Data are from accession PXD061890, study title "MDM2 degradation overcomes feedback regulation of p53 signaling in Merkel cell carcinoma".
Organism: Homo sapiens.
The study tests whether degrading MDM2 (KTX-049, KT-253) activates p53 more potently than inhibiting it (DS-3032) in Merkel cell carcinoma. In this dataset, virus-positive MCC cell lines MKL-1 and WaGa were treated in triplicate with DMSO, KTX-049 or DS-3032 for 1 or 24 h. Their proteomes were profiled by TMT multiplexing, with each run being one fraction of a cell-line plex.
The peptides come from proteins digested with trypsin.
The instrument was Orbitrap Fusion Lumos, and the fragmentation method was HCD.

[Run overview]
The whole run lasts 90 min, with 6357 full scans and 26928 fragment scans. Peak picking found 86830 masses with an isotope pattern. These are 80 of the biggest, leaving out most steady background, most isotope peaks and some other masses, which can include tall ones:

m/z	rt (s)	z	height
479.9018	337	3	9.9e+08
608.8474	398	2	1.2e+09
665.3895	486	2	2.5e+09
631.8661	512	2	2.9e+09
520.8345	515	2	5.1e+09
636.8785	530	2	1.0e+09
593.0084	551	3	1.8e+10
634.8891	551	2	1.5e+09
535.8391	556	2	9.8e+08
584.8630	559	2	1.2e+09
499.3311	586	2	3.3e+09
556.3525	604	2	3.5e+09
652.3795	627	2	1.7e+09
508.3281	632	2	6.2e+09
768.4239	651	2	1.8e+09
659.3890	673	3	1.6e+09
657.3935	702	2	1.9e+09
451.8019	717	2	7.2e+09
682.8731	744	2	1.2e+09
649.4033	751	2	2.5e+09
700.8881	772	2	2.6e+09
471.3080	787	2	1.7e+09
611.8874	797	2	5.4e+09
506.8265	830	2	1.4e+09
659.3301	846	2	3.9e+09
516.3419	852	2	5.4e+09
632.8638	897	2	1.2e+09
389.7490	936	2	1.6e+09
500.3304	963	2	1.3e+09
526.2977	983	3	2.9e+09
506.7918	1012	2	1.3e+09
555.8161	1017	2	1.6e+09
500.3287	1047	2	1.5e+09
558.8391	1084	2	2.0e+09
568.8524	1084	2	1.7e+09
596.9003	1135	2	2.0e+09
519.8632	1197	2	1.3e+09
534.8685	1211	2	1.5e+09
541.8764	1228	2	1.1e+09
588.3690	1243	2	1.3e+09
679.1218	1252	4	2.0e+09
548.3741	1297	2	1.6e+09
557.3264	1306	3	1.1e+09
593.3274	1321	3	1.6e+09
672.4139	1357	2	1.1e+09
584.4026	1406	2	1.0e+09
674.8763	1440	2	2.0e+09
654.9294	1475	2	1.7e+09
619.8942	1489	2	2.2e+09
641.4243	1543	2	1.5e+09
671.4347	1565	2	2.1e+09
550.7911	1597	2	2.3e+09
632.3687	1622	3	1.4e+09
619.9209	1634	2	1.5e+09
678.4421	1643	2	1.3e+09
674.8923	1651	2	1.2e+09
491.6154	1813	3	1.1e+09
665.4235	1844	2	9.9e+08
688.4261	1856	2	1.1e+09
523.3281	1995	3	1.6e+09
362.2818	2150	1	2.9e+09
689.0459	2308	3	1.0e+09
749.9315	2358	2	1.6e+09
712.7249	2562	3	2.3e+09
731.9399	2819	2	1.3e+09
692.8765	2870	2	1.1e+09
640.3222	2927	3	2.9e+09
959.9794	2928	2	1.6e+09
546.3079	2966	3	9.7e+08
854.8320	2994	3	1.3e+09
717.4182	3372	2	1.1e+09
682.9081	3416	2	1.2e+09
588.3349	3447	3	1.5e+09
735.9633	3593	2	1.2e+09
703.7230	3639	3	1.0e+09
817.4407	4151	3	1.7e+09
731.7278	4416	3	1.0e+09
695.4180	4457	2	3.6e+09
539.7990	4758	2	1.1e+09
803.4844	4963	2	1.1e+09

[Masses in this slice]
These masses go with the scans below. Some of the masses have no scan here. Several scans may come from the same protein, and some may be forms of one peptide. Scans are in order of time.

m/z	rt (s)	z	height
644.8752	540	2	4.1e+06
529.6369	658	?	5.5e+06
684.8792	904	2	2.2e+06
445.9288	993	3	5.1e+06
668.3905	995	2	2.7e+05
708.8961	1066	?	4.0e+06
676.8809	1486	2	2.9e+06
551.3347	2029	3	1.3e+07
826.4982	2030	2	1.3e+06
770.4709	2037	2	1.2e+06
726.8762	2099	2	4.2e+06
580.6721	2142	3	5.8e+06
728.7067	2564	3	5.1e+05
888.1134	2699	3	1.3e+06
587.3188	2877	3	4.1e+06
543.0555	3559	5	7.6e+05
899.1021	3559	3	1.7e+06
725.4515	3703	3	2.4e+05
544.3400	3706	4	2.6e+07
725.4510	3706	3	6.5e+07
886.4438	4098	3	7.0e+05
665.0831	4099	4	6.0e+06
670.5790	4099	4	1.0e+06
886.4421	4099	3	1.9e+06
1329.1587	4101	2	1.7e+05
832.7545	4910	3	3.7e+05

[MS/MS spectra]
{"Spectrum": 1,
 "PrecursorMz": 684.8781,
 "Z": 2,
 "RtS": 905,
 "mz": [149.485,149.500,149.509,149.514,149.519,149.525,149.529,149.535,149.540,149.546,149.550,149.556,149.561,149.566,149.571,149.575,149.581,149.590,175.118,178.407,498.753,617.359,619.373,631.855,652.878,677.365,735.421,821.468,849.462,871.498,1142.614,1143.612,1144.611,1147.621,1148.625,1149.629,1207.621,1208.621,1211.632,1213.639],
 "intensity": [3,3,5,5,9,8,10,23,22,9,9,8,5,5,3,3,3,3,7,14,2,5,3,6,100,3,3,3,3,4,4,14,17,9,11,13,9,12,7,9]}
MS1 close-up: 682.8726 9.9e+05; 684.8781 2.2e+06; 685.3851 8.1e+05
Interpretation: [TMTpro]-ESTLNM[Oxidation]VVR - 90%
Source protein: Serine protease HTRA1 (HTRA1, Q92743)
Assignments: 175.118 = y1+, 735.421 = b4+, 849.462 = b5+, 871.498 = y8-CH4SO+, 821.468 = a5+, 652.878 = parent-CH4SO++

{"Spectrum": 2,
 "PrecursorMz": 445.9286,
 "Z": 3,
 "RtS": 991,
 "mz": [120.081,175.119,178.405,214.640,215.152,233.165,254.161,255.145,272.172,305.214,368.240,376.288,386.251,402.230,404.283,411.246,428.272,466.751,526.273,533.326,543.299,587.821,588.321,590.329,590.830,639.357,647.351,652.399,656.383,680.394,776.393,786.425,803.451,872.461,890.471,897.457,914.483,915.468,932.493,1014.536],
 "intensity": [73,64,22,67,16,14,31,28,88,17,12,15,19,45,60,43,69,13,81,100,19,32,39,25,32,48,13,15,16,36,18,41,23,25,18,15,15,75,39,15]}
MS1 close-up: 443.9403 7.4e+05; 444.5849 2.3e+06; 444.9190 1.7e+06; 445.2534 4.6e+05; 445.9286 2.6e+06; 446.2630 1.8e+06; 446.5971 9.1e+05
Interpretation: [TMTpro]-VEFIDRPR - 99%
Source protein: BTB/POZ domain-containing protein 2 (BTBD2, Q9BX70)
Assignments: 175.119 = y1+, 272.172 = y2+, 428.272 = y3+, 214.640 = y3++, 543.299 = y4+, 656.383 = y5+, 803.451 = y6+, 402.230 = y6++, 932.493 = y7+, 466.751 = y7++, 404.283 = b1+, 533.326 = b2+, 680.394 = b3+, 254.161 = y2-H2O+, 255.145 = y2-NH3+, 411.246 = y3-NH3+, 526.273 = y4-NH3+, 639.357 = y5-NH3+, 786.425 = y6-NH3+, 914.483 = y7-H2O+, 915.468 = y7-NH3+, 376.288 = a1+, 652.399 = a3+, 120.081 = F immonium, 305.214 = intact tag

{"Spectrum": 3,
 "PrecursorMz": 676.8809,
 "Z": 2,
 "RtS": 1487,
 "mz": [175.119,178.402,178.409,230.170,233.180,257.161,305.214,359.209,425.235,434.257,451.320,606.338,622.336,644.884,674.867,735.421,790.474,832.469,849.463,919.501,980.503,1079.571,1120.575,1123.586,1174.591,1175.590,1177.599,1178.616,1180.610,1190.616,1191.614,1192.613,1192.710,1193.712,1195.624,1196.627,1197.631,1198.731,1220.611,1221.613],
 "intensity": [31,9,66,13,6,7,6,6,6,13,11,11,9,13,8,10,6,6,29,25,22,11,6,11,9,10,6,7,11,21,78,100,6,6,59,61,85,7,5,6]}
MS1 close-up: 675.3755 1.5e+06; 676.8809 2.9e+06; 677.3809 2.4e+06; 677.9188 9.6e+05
Compared with scan 1, the neutral mass is about 15.99 Da lighter. Shared peaks include scan 1's b4+, b5+ and y1+.
Interpretation: [TMTpro]-ESTLNMVVR - 99%
Source protein: Serine protease HTRA1 (HTRA1, Q92743)
Assignments: 175.119 = y1+, 832.469 = y7+, 919.501 = y8+, 434.257 = b1+, 622.336 = b3+, 735.421 = b4+, 849.463 = b5+, 980.503 = b6+, 1079.571 = b7+, 257.161 = y2-NH3+, 305.214 = intact tag

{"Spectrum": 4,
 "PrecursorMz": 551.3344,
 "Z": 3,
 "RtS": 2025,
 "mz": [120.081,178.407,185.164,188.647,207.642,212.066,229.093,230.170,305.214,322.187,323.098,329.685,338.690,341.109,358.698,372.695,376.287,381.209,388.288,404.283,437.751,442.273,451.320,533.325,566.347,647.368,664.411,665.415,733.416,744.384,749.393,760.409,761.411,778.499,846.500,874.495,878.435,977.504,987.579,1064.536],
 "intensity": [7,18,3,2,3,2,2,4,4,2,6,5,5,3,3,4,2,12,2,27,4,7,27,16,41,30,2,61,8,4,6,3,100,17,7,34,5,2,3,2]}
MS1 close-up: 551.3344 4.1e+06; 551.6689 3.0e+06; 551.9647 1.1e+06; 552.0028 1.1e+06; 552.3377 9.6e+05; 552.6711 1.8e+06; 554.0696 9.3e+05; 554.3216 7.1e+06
Interpretation: [TMTpro]-VENNLIVDK[TMTpro] - 99%
Source protein: Cyclin-dependent kinase 13 (CDK13, Q14004)
Assignments: 451.320 = y1+, 566.347 = y2+, 665.415 = y3+, 778.499 = y4+, 404.283 = b1+, 533.325 = b2+, 647.368 = b3+, 761.411 = b4+, 874.495 = b5+, 987.579 = b6+, 744.384 = b4-NH3+, 376.287 = a1+, 733.416 = a4+, 846.500 = a5+, 229.093 = int NN, 305.214 = intact tag

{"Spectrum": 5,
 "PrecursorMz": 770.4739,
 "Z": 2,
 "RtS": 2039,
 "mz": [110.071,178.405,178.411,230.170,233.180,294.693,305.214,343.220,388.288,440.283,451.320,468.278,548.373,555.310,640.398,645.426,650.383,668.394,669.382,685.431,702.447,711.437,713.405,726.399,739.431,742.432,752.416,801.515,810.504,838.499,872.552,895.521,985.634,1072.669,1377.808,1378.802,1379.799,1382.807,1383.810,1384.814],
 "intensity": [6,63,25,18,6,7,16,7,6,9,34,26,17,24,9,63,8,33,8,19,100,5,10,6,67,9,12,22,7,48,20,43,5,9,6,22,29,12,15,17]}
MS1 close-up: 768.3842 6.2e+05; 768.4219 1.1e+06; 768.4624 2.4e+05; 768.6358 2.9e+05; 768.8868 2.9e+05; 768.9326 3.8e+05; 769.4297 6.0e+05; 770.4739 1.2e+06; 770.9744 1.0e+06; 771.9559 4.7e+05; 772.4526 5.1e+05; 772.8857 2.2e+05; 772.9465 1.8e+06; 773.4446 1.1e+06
Interpretation: [TMTpro]-YSLAVGPPK[TMTpro] - 99%
Source protein: Protein SPT2 homolog (SPTY2D1, Q68D10)
Assignments: 451.320 = y1+, 548.373 = y2+, 645.426 = y3+, 702.447 = y4+, 801.515 = y5+, 872.552 = y6+, 985.634 = y7+, 1072.669 = y8+, 468.278 = b1+, 555.310 = b2+, 668.394 = b3+, 739.431 = b4+, 838.499 = b5+, 895.521 = b6+, 650.383 = b3-H2O+, 440.283 = a1+, 640.398 = a3+, 711.437 = a4+, 810.504 = a5+, 305.214 = intact tag

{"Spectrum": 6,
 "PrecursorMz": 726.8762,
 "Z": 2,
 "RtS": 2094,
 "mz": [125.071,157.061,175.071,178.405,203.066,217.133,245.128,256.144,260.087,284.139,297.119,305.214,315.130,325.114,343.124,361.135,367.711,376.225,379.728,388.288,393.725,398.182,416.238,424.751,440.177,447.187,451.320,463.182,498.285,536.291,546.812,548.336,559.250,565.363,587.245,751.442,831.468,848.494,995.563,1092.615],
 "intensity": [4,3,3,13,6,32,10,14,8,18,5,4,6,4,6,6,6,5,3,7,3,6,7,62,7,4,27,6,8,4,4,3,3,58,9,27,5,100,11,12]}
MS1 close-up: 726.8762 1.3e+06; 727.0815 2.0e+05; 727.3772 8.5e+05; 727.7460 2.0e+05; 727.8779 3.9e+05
Interpretation: SDGTPFPWNK[TMTpro] - 99%
Source protein: Endoplasmic reticulum aminopeptidase 1 (ERAP1, Q9NZ08)
Assignments: 451.320 = y1+, 565.363 = y2+, 751.442 = y3+, 848.494 = y4+, 995.563 = y5+, 498.285 = y5++, 1092.615 = y6+, 546.812 = y6++, 203.066 = b2+, 260.087 = b3+, 361.135 = b4+, 548.336 = y2-NH3+, 831.468 = y4-NH3+, 343.124 = b4-H2O+, 440.177 = b5-H2O+, 587.245 = b6-H2O+, 175.071 = a2+, 217.133 = int PF-CO, 245.128 = int PF, 256.144 = int PW-CO, 284.139 = int PW, 398.182 = int PWN, 305.214 = intact tag

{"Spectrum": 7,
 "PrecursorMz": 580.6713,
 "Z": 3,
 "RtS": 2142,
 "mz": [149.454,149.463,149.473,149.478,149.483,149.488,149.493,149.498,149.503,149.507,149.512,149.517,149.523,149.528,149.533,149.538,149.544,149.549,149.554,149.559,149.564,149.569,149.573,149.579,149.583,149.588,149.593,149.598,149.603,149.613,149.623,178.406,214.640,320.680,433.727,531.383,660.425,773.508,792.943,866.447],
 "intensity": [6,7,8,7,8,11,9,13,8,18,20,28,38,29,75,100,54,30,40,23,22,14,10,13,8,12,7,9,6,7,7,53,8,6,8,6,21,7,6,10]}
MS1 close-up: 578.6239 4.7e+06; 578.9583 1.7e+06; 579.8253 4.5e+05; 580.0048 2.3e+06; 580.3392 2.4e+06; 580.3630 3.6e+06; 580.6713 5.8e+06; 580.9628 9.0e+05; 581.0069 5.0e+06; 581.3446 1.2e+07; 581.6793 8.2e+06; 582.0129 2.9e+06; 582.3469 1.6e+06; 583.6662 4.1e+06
Interpretation: [TMTpro]-ILELTPEPDRPR - 90%
Source protein: Cyclin-dependent kinase 13 (CDK13, Q14004)
Assignments: 214.640 = y3++, 320.680 = y5++, 866.447 = y7+, 433.727 = y7++, 531.383 = b2+, 660.425 = b3+, 773.508 = b4+

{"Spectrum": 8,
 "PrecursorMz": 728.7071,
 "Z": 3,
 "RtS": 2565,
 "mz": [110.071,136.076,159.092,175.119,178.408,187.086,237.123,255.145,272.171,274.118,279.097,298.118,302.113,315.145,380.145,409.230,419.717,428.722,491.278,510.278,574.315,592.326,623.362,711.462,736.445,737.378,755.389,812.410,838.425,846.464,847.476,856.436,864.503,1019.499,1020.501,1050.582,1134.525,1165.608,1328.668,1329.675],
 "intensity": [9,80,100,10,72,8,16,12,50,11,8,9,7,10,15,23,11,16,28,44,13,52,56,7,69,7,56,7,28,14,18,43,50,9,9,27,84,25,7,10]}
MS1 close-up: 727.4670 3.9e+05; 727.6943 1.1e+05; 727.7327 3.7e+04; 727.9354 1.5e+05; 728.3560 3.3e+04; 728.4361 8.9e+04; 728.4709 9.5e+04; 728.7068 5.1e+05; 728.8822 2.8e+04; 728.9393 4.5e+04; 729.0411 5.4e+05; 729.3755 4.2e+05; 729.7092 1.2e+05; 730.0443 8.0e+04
Interpretation: [TMTpro]-GETYTYDWQLITHPR - 99%
Source protein: Dyslexia-associated protein KIAA0319-like protein (KIAA0319L, Q8IZA0)
Assignments: 175.119 = y1+, 272.171 = y2+, 409.230 = y3+, 510.278 = y4+, 623.362 = y5+, 736.445 = y6+, 864.503 = y7+, 1050.582 = y8+, 1165.608 = y9+, 1328.668 = y10+, 491.278 = b2+, 592.326 = b3+, 755.389 = b4+, 856.436 = b5+, 1019.499 = b6+, 1134.525 = b7+, 255.145 = y2-NH3+, 847.476 = y7-NH3+, 574.315 = b3-H2O+, 737.378 = b4-H2O+, 838.425 = b5-H2O+, 274.118 = int DW-CO, 279.097 = int YD, 302.113 = int DW, 315.145 = int WQ, 380.145 = int TYD, 110.071 = H immonium, 136.076 = Y immonium, 159.092 = W immonium, 1020.501 = b6+ isotope, 1329.675 = y10+ isotope

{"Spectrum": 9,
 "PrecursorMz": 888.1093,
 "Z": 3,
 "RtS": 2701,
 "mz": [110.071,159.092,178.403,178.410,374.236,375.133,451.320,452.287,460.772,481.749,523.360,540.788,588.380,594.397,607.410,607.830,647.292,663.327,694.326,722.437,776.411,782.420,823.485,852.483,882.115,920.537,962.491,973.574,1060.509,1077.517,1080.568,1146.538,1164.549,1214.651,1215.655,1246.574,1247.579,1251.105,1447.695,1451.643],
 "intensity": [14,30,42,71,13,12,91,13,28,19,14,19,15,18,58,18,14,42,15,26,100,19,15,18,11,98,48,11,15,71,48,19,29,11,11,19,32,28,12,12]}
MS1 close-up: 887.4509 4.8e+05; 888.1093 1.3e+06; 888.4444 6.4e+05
Interpretation: [TMTpro]-NEDLWDSM[Oxidation]ASIC[Carbamidomethyl]PTDGVK[TMTpro] - 99%
Source protein: Endoplasmic reticulum aminopeptidase 1 (ERAP1, Q9NZ08)
Assignments: 451.320 = y1+, 607.410 = y3+, 722.437 = y4+, 823.485 = y5+, 920.537 = y6+, 460.772 = y6++, 1080.568 = y7+, 540.788 = y7++, 663.327 = b3+, 776.411 = b4+, 962.491 = b5+, 1077.517 = b6+, 1164.549 = b7+, 1146.538 = b7-H2O+, 1247.579 = b8-CH4SO+, 1451.643 = b10-H2O+, 159.092 = W immonium

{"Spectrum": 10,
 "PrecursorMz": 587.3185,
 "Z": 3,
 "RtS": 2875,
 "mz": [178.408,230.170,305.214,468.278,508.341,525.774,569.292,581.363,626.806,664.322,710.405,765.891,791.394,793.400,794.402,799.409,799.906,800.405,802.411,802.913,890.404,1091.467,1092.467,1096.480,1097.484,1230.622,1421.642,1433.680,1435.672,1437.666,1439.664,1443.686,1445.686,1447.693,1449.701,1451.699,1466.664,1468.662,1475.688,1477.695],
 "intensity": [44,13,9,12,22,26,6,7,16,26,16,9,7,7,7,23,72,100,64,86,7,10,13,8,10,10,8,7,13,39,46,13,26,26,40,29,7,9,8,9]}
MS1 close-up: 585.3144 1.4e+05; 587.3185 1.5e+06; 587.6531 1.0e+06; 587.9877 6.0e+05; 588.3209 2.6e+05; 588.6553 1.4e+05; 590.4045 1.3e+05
Interpretation: [TMTpro]-YLEYLEDGK[TMTpro] plus a sodium ion in place of a proton (+21.982 Da), site not determined - 30%
Source protein: WD repeat-containing protein 26 (WDR26, Q9H7D7), if the peptide is right
Assignments: 508.341 = y2+, 525.774 = y6++, 468.278 = b1+, 581.363 = b2+, 710.405 = b3+, 305.214 = intact tag

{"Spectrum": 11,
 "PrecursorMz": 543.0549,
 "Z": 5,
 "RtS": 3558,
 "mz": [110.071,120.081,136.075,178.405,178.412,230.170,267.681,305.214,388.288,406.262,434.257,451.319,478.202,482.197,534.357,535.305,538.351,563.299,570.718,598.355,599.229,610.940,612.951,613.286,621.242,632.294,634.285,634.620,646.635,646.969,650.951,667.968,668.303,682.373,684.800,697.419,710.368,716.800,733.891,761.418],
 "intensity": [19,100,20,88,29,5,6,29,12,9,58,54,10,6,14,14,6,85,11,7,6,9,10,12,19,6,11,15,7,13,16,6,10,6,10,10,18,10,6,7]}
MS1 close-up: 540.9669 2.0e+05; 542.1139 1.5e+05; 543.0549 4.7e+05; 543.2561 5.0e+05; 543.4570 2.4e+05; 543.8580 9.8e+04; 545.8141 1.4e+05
Interpretation: [TMTpro]-EEFTAFLHPEEYDYM[Oxidation]K[TMTpro], carrying a calcium ion in place of two protons (+37.947 Da) at an undetermined site - 90%
Source protein: Calumenin (CALU, O43852)
Assignments: 451.319 = y1+, 598.355 = y2+, 761.418 = y3+, 716.800 = y8++, 634.285 = y12+++, 667.968 = y13+++, 434.257 = b1+, 563.299 = b2+, 710.368 = b3+, 534.357 = y2-CH4SO+, 697.419 = y3-CH4SO+, 684.800 = y8-CH4SO++, 406.262 = a1+, 535.305 = a2+, 682.373 = a3+, 110.071 = H immonium, 120.081 = F immonium, 136.075 = Y immonium, 305.214 = intact tag, 634.620 = y12+++ isotope, 668.303 = y13+++ isotope

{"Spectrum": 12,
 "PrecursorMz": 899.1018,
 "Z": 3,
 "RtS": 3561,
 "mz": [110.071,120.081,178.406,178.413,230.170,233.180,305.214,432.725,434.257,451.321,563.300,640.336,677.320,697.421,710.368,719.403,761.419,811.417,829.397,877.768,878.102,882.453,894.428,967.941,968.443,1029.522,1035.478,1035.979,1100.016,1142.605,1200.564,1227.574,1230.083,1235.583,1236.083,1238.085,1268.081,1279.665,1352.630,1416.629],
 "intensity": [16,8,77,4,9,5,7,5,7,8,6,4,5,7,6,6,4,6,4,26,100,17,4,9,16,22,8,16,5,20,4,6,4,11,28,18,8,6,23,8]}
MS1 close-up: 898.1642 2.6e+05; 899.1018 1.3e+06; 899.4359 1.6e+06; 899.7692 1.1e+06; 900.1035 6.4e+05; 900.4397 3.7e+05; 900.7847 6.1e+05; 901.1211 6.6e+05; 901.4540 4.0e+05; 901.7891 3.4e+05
Relative to scan 11, the neutral mass is about 15.95 Da lighter. The peaks in common include that scan's b1+, b2+, b3+, y1+ and y3+.
Interpretation: [TMTpro]-EEFTAFLHPEEYDYM[Oxidation]K[TMTpro] plus a sodium ion in place of a proton (+21.982 Da), site not determined - 90%
Source protein: Calumenin (CALU, O43852)
Assignments: 451.321 = y1+, 761.419 = y3+, 1416.629 = y8+, 434.257 = b1+, 563.300 = b2+, 710.368 = b3+, 811.417 = b4+, 882.453 = b5+, 1029.522 = b6+, 1142.605 = b7+, 1279.665 = b8+, 640.336 = b8++, 967.941 = b13++, 697.421 = y3-CH4SO+, 1352.630 = y8-CH4SO+, 877.768 = parent-CH4SO+++, 110.071 = H immonium, 120.081 = F immonium, 305.214 = intact tag, 968.443 = b13++ isotope

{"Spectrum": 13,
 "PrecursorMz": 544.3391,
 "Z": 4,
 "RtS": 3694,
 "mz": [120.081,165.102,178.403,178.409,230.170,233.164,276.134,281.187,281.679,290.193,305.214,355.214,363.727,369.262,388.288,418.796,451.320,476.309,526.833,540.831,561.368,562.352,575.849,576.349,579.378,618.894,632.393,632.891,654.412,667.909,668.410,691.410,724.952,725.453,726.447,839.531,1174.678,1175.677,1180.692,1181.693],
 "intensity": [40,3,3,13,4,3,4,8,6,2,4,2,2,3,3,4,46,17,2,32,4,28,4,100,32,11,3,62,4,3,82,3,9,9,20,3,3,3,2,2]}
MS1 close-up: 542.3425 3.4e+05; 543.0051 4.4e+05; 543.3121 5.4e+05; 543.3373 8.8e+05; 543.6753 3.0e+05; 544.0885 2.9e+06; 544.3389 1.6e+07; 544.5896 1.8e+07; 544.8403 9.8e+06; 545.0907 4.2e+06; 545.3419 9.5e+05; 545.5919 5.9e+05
Interpretation: [TMTpro]-K[TMTpro]VDEAIALFQK[TMTpro] - 99%
Source protein: Valine--tRNA ligase (VARS1, P26640)
Assignments: 451.320 = y1+, 579.378 = y2+, 290.193 = y2++, 726.447 = y3+, 363.727 = y3++, 839.531 = y4+, 369.262 = b1++, 418.796 = b2++, 476.309 = b3++, 540.831 = b4++, 576.349 = b5++, 632.891 = b6++, 668.410 = b7++, 724.952 = b8++, 561.368 = y2-H2O+, 562.352 = y2-NH3+, 281.679 = y2-NH3++, 355.214 = y3-NH3++, 725.453 = parent+++, 276.134 = int FQ, 120.081 = F immonium, 305.214 = intact tag

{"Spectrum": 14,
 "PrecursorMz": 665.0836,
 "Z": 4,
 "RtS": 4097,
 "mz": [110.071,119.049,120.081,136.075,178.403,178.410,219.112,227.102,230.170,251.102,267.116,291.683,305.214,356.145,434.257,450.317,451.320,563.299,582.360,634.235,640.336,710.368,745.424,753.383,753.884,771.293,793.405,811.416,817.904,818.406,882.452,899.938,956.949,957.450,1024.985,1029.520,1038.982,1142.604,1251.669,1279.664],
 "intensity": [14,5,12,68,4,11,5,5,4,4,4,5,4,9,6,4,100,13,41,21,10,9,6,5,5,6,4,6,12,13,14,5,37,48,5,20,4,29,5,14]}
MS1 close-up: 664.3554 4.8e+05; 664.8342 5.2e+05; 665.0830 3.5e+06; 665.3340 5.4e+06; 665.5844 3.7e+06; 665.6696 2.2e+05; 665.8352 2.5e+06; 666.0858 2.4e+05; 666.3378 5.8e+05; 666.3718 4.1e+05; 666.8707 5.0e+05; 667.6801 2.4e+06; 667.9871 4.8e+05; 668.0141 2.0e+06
Compared with scan 12, the neutral mass is about 37.98 Da lighter. The peaks in common include scan 12's b3+, b4+, b5+, b6+, b7+, b8+, b8++ and y1+.
Interpretation: [TMTpro]-EEFTAFLHPEEYDYMK[TMTpro] - 99%
Source protein: Calumenin (CALU, O43852)
Assignments: 451.320 = y1+, 582.360 = y2+, 291.683 = y2++, 745.424 = y3+, 434.257 = b1+, 563.299 = b2+, 710.368 = b3+, 811.416 = b4+, 882.452 = b5+, 1029.520 = b6+, 1142.604 = b7+, 1279.664 = b8+, 640.336 = b8++, 753.383 = b10++, 817.904 = b11++, 956.949 = b13++, 793.405 = b4-H2O+, 1251.669 = a8+, 219.112 = int AF, 227.102 = int PE, 356.145 = int PEE, 634.235 = int PEEYD, 110.071 = H immonium, 120.081 = F immonium, 136.075 = Y immonium, 305.214 = intact tag, 753.884 = b10++ isotope, 818.406 = b11++ isotope, 957.450 = b13++ isotope

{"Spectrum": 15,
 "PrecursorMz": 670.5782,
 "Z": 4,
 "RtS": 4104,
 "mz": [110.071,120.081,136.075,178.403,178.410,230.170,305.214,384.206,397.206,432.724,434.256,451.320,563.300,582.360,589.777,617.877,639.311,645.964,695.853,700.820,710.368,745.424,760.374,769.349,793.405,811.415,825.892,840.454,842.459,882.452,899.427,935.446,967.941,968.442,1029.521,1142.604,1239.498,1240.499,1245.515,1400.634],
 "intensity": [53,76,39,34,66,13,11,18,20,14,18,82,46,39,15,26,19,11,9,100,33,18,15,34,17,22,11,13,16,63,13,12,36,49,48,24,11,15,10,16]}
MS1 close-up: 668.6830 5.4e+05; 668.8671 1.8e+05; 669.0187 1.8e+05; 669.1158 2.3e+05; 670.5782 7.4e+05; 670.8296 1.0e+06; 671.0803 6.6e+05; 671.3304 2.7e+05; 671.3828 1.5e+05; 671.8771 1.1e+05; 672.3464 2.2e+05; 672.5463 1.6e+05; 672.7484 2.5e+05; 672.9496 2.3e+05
Compared with scan 12, this peptide measures about 16.00 Da lighter. Shared peaks include that scan's b2+, b3+, b4+, b5+, b6+, b7+, b13++ and y1+. Shifted by that mass: that scan's y3+ to 745.424, y8+ to 1400.634.
Interpretation: [TMTpro]-EEFTAFLHPEEYDYMK[TMTpro], carrying a sodium ion in place of a proton (+21.982 Da) at an undetermined site - 90%
Source protein: Calumenin (CALU, O43852)
Assignments: 451.320 = y1+, 582.360 = y2+, 745.424 = y3+, 1400.634 = y8+, 700.820 = y8++, 769.349 = y9++, 825.892 = y10++, 899.427 = y11++, 434.256 = b1+, 563.300 = b2+, 710.368 = b3+, 811.415 = b4+, 882.452 = b5+, 1029.521 = b6+, 1142.604 = b7+, 967.941 = b13++, 793.405 = b4-H2O+, 110.071 = H immonium, 120.081 = F immonium, 136.075 = Y immonium, 305.214 = intact tag, 968.442 = b13++ isotope

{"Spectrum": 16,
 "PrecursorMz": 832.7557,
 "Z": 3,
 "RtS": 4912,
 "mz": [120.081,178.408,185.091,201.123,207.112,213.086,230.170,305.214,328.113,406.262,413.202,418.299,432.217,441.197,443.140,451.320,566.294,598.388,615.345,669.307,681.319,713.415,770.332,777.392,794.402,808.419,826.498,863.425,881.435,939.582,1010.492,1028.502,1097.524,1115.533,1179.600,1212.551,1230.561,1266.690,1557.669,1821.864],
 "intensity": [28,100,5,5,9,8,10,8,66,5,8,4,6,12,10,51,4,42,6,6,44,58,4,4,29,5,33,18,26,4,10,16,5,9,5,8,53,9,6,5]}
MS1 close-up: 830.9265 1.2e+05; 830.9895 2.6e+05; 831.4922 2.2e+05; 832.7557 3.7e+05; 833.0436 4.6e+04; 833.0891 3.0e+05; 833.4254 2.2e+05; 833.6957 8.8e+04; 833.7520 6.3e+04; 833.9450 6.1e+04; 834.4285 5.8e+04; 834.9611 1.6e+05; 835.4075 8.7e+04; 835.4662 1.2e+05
Interpretation: [TMTpro]-TC[Carbamidomethyl]DISFSDPDDLLN[Deamidated]FK[TMTpro] - 99%
Source protein: NEDD8-conjugating enzyme Ubc12 (UBE2M, P61081)
Assignments: 451.320 = y1+, 598.388 = y2+, 713.415 = y3+, 826.498 = y4+, 939.582 = y5+, 1266.690 = y8+, 808.419 = y11++, 406.262 = b1+, 566.294 = b2+, 681.319 = b3+, 794.402 = b4+, 881.435 = b5+, 1028.502 = b6+, 1115.533 = b7+, 1230.561 = b8+, 1557.669 = b11+, 863.425 = b5-H2O+, 1010.492 = b6-H2O+, 1097.524 = b7-H2O+, 1212.551 = b8-H2O+, 185.091 = int DP-CO, 201.123 = int IS, 213.086 = int DP, 328.113 = int DPD, 441.197 = int PDDL, 443.140 = int DPDD, 669.307 = int PDDLLN[Deamidated], 120.081 = F immonium, 305.214 = intact tag

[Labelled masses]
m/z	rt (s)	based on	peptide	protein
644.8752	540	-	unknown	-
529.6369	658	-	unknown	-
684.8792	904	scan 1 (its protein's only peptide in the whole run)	[TMTpro]-ESTLNM[Oxidation]VVR	HTRA1 (rests on one peptide)
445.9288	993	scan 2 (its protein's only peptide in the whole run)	[TMTpro]-VEFIDRPR	BTBD2 (rests on one peptide)
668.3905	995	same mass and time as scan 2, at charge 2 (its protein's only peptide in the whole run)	[TMTpro]-VEFIDRPR	BTBD2 (rests on one peptide)
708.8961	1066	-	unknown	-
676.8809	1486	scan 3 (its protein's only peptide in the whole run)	[TMTpro]-ESTLNMVVR	HTRA1 (rests on one peptide)
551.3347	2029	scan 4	[TMTpro]-VENNLIVDK[TMTpro]	CDK13
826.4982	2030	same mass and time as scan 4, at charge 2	[TMTpro]-VENNLIVDK[TMTpro]	CDK13
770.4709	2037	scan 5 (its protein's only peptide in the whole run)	[TMTpro]-YSLAVGPPK[TMTpro]	SPTY2D1 (rests on one peptide)
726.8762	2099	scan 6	SDGTPFPWNK[TMTpro]	ERAP1
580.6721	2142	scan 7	[TMTpro]-ILELTPEPDRPR	CDK13
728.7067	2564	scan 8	[TMTpro]-GETYTYDWQLITHPR	KIAA0319L
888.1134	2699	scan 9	[TMTpro]-NEDLWDSM[Oxidation]ASIC[Carbamidomethyl]PTDGVK[TMTpro]	ERAP1
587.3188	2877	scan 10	[TMTpro]-YLEYLEDGK[TMTpro] with a sodium ion in place of a proton (+21.982 Da); the site is not settled (only a guess)	WDR26, if the peptide is right
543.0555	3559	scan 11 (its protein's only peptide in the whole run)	[TMTpro]-EEFTAFLHPEEYDYM[Oxidation]K[TMTpro] and a calcium ion in place of two protons (+37.947 Da), position not fixed by the fragments	CALU (rests on one peptide)
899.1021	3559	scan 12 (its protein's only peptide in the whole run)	[TMTpro]-EEFTAFLHPEEYDYM[Oxidation]K[TMTpro] + a sodium ion in place of a proton (+21.982 Da) (site open)	CALU (rests on one peptide)
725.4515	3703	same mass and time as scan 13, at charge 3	[TMTpro]-K[TMTpro]VDEAIALFQK[TMTpro]	VARS1
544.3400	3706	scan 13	[TMTpro]-K[TMTpro]VDEAIALFQK[TMTpro]	VARS1
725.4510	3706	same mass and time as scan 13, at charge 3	[TMTpro]-K[TMTpro]VDEAIALFQK[TMTpro]	VARS1
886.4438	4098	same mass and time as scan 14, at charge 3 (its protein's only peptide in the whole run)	[TMTpro]-EEFTAFLHPEEYDYMK[TMTpro]	CALU (rests on one peptide)
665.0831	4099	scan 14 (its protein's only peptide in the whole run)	[TMTpro]-EEFTAFLHPEEYDYMK[TMTpro]	CALU (rests on one peptide)
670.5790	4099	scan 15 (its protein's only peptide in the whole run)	[TMTpro]-EEFTAFLHPEEYDYMK[TMTpro], carrying a sodium ion in place of a proton (+21.982 Da) at an undetermined site	CALU (rests on one peptide)
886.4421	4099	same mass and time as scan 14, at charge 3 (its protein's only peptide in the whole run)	[TMTpro]-EEFTAFLHPEEYDYMK[TMTpro]	CALU (rests on one peptide)
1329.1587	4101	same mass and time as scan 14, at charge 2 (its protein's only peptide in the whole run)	[TMTpro]-EEFTAFLHPEEYDYMK[TMTpro]	CALU (rests on one peptide)
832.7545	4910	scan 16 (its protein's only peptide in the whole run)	[TMTpro]-TC[Carbamidomethyl]DISFSDPDDLLN[Deamidated]FK[TMTpro]	UBE2M (rests on one peptide)

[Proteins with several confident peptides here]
- Scans 4 and 7: 2 peptides of Cyclin-dependent kinase 13 (CDK13, Q14004). These scans cover residues 548-556 and 1242-1253 of its 1512 residues.
- Scans 6 and 9: 2 peptides of Endoplasmic reticulum aminopeptidase 1 (ERAP1, Q9NZ08). These scans cover residues 42-51 and 475-492 of its 941 residues.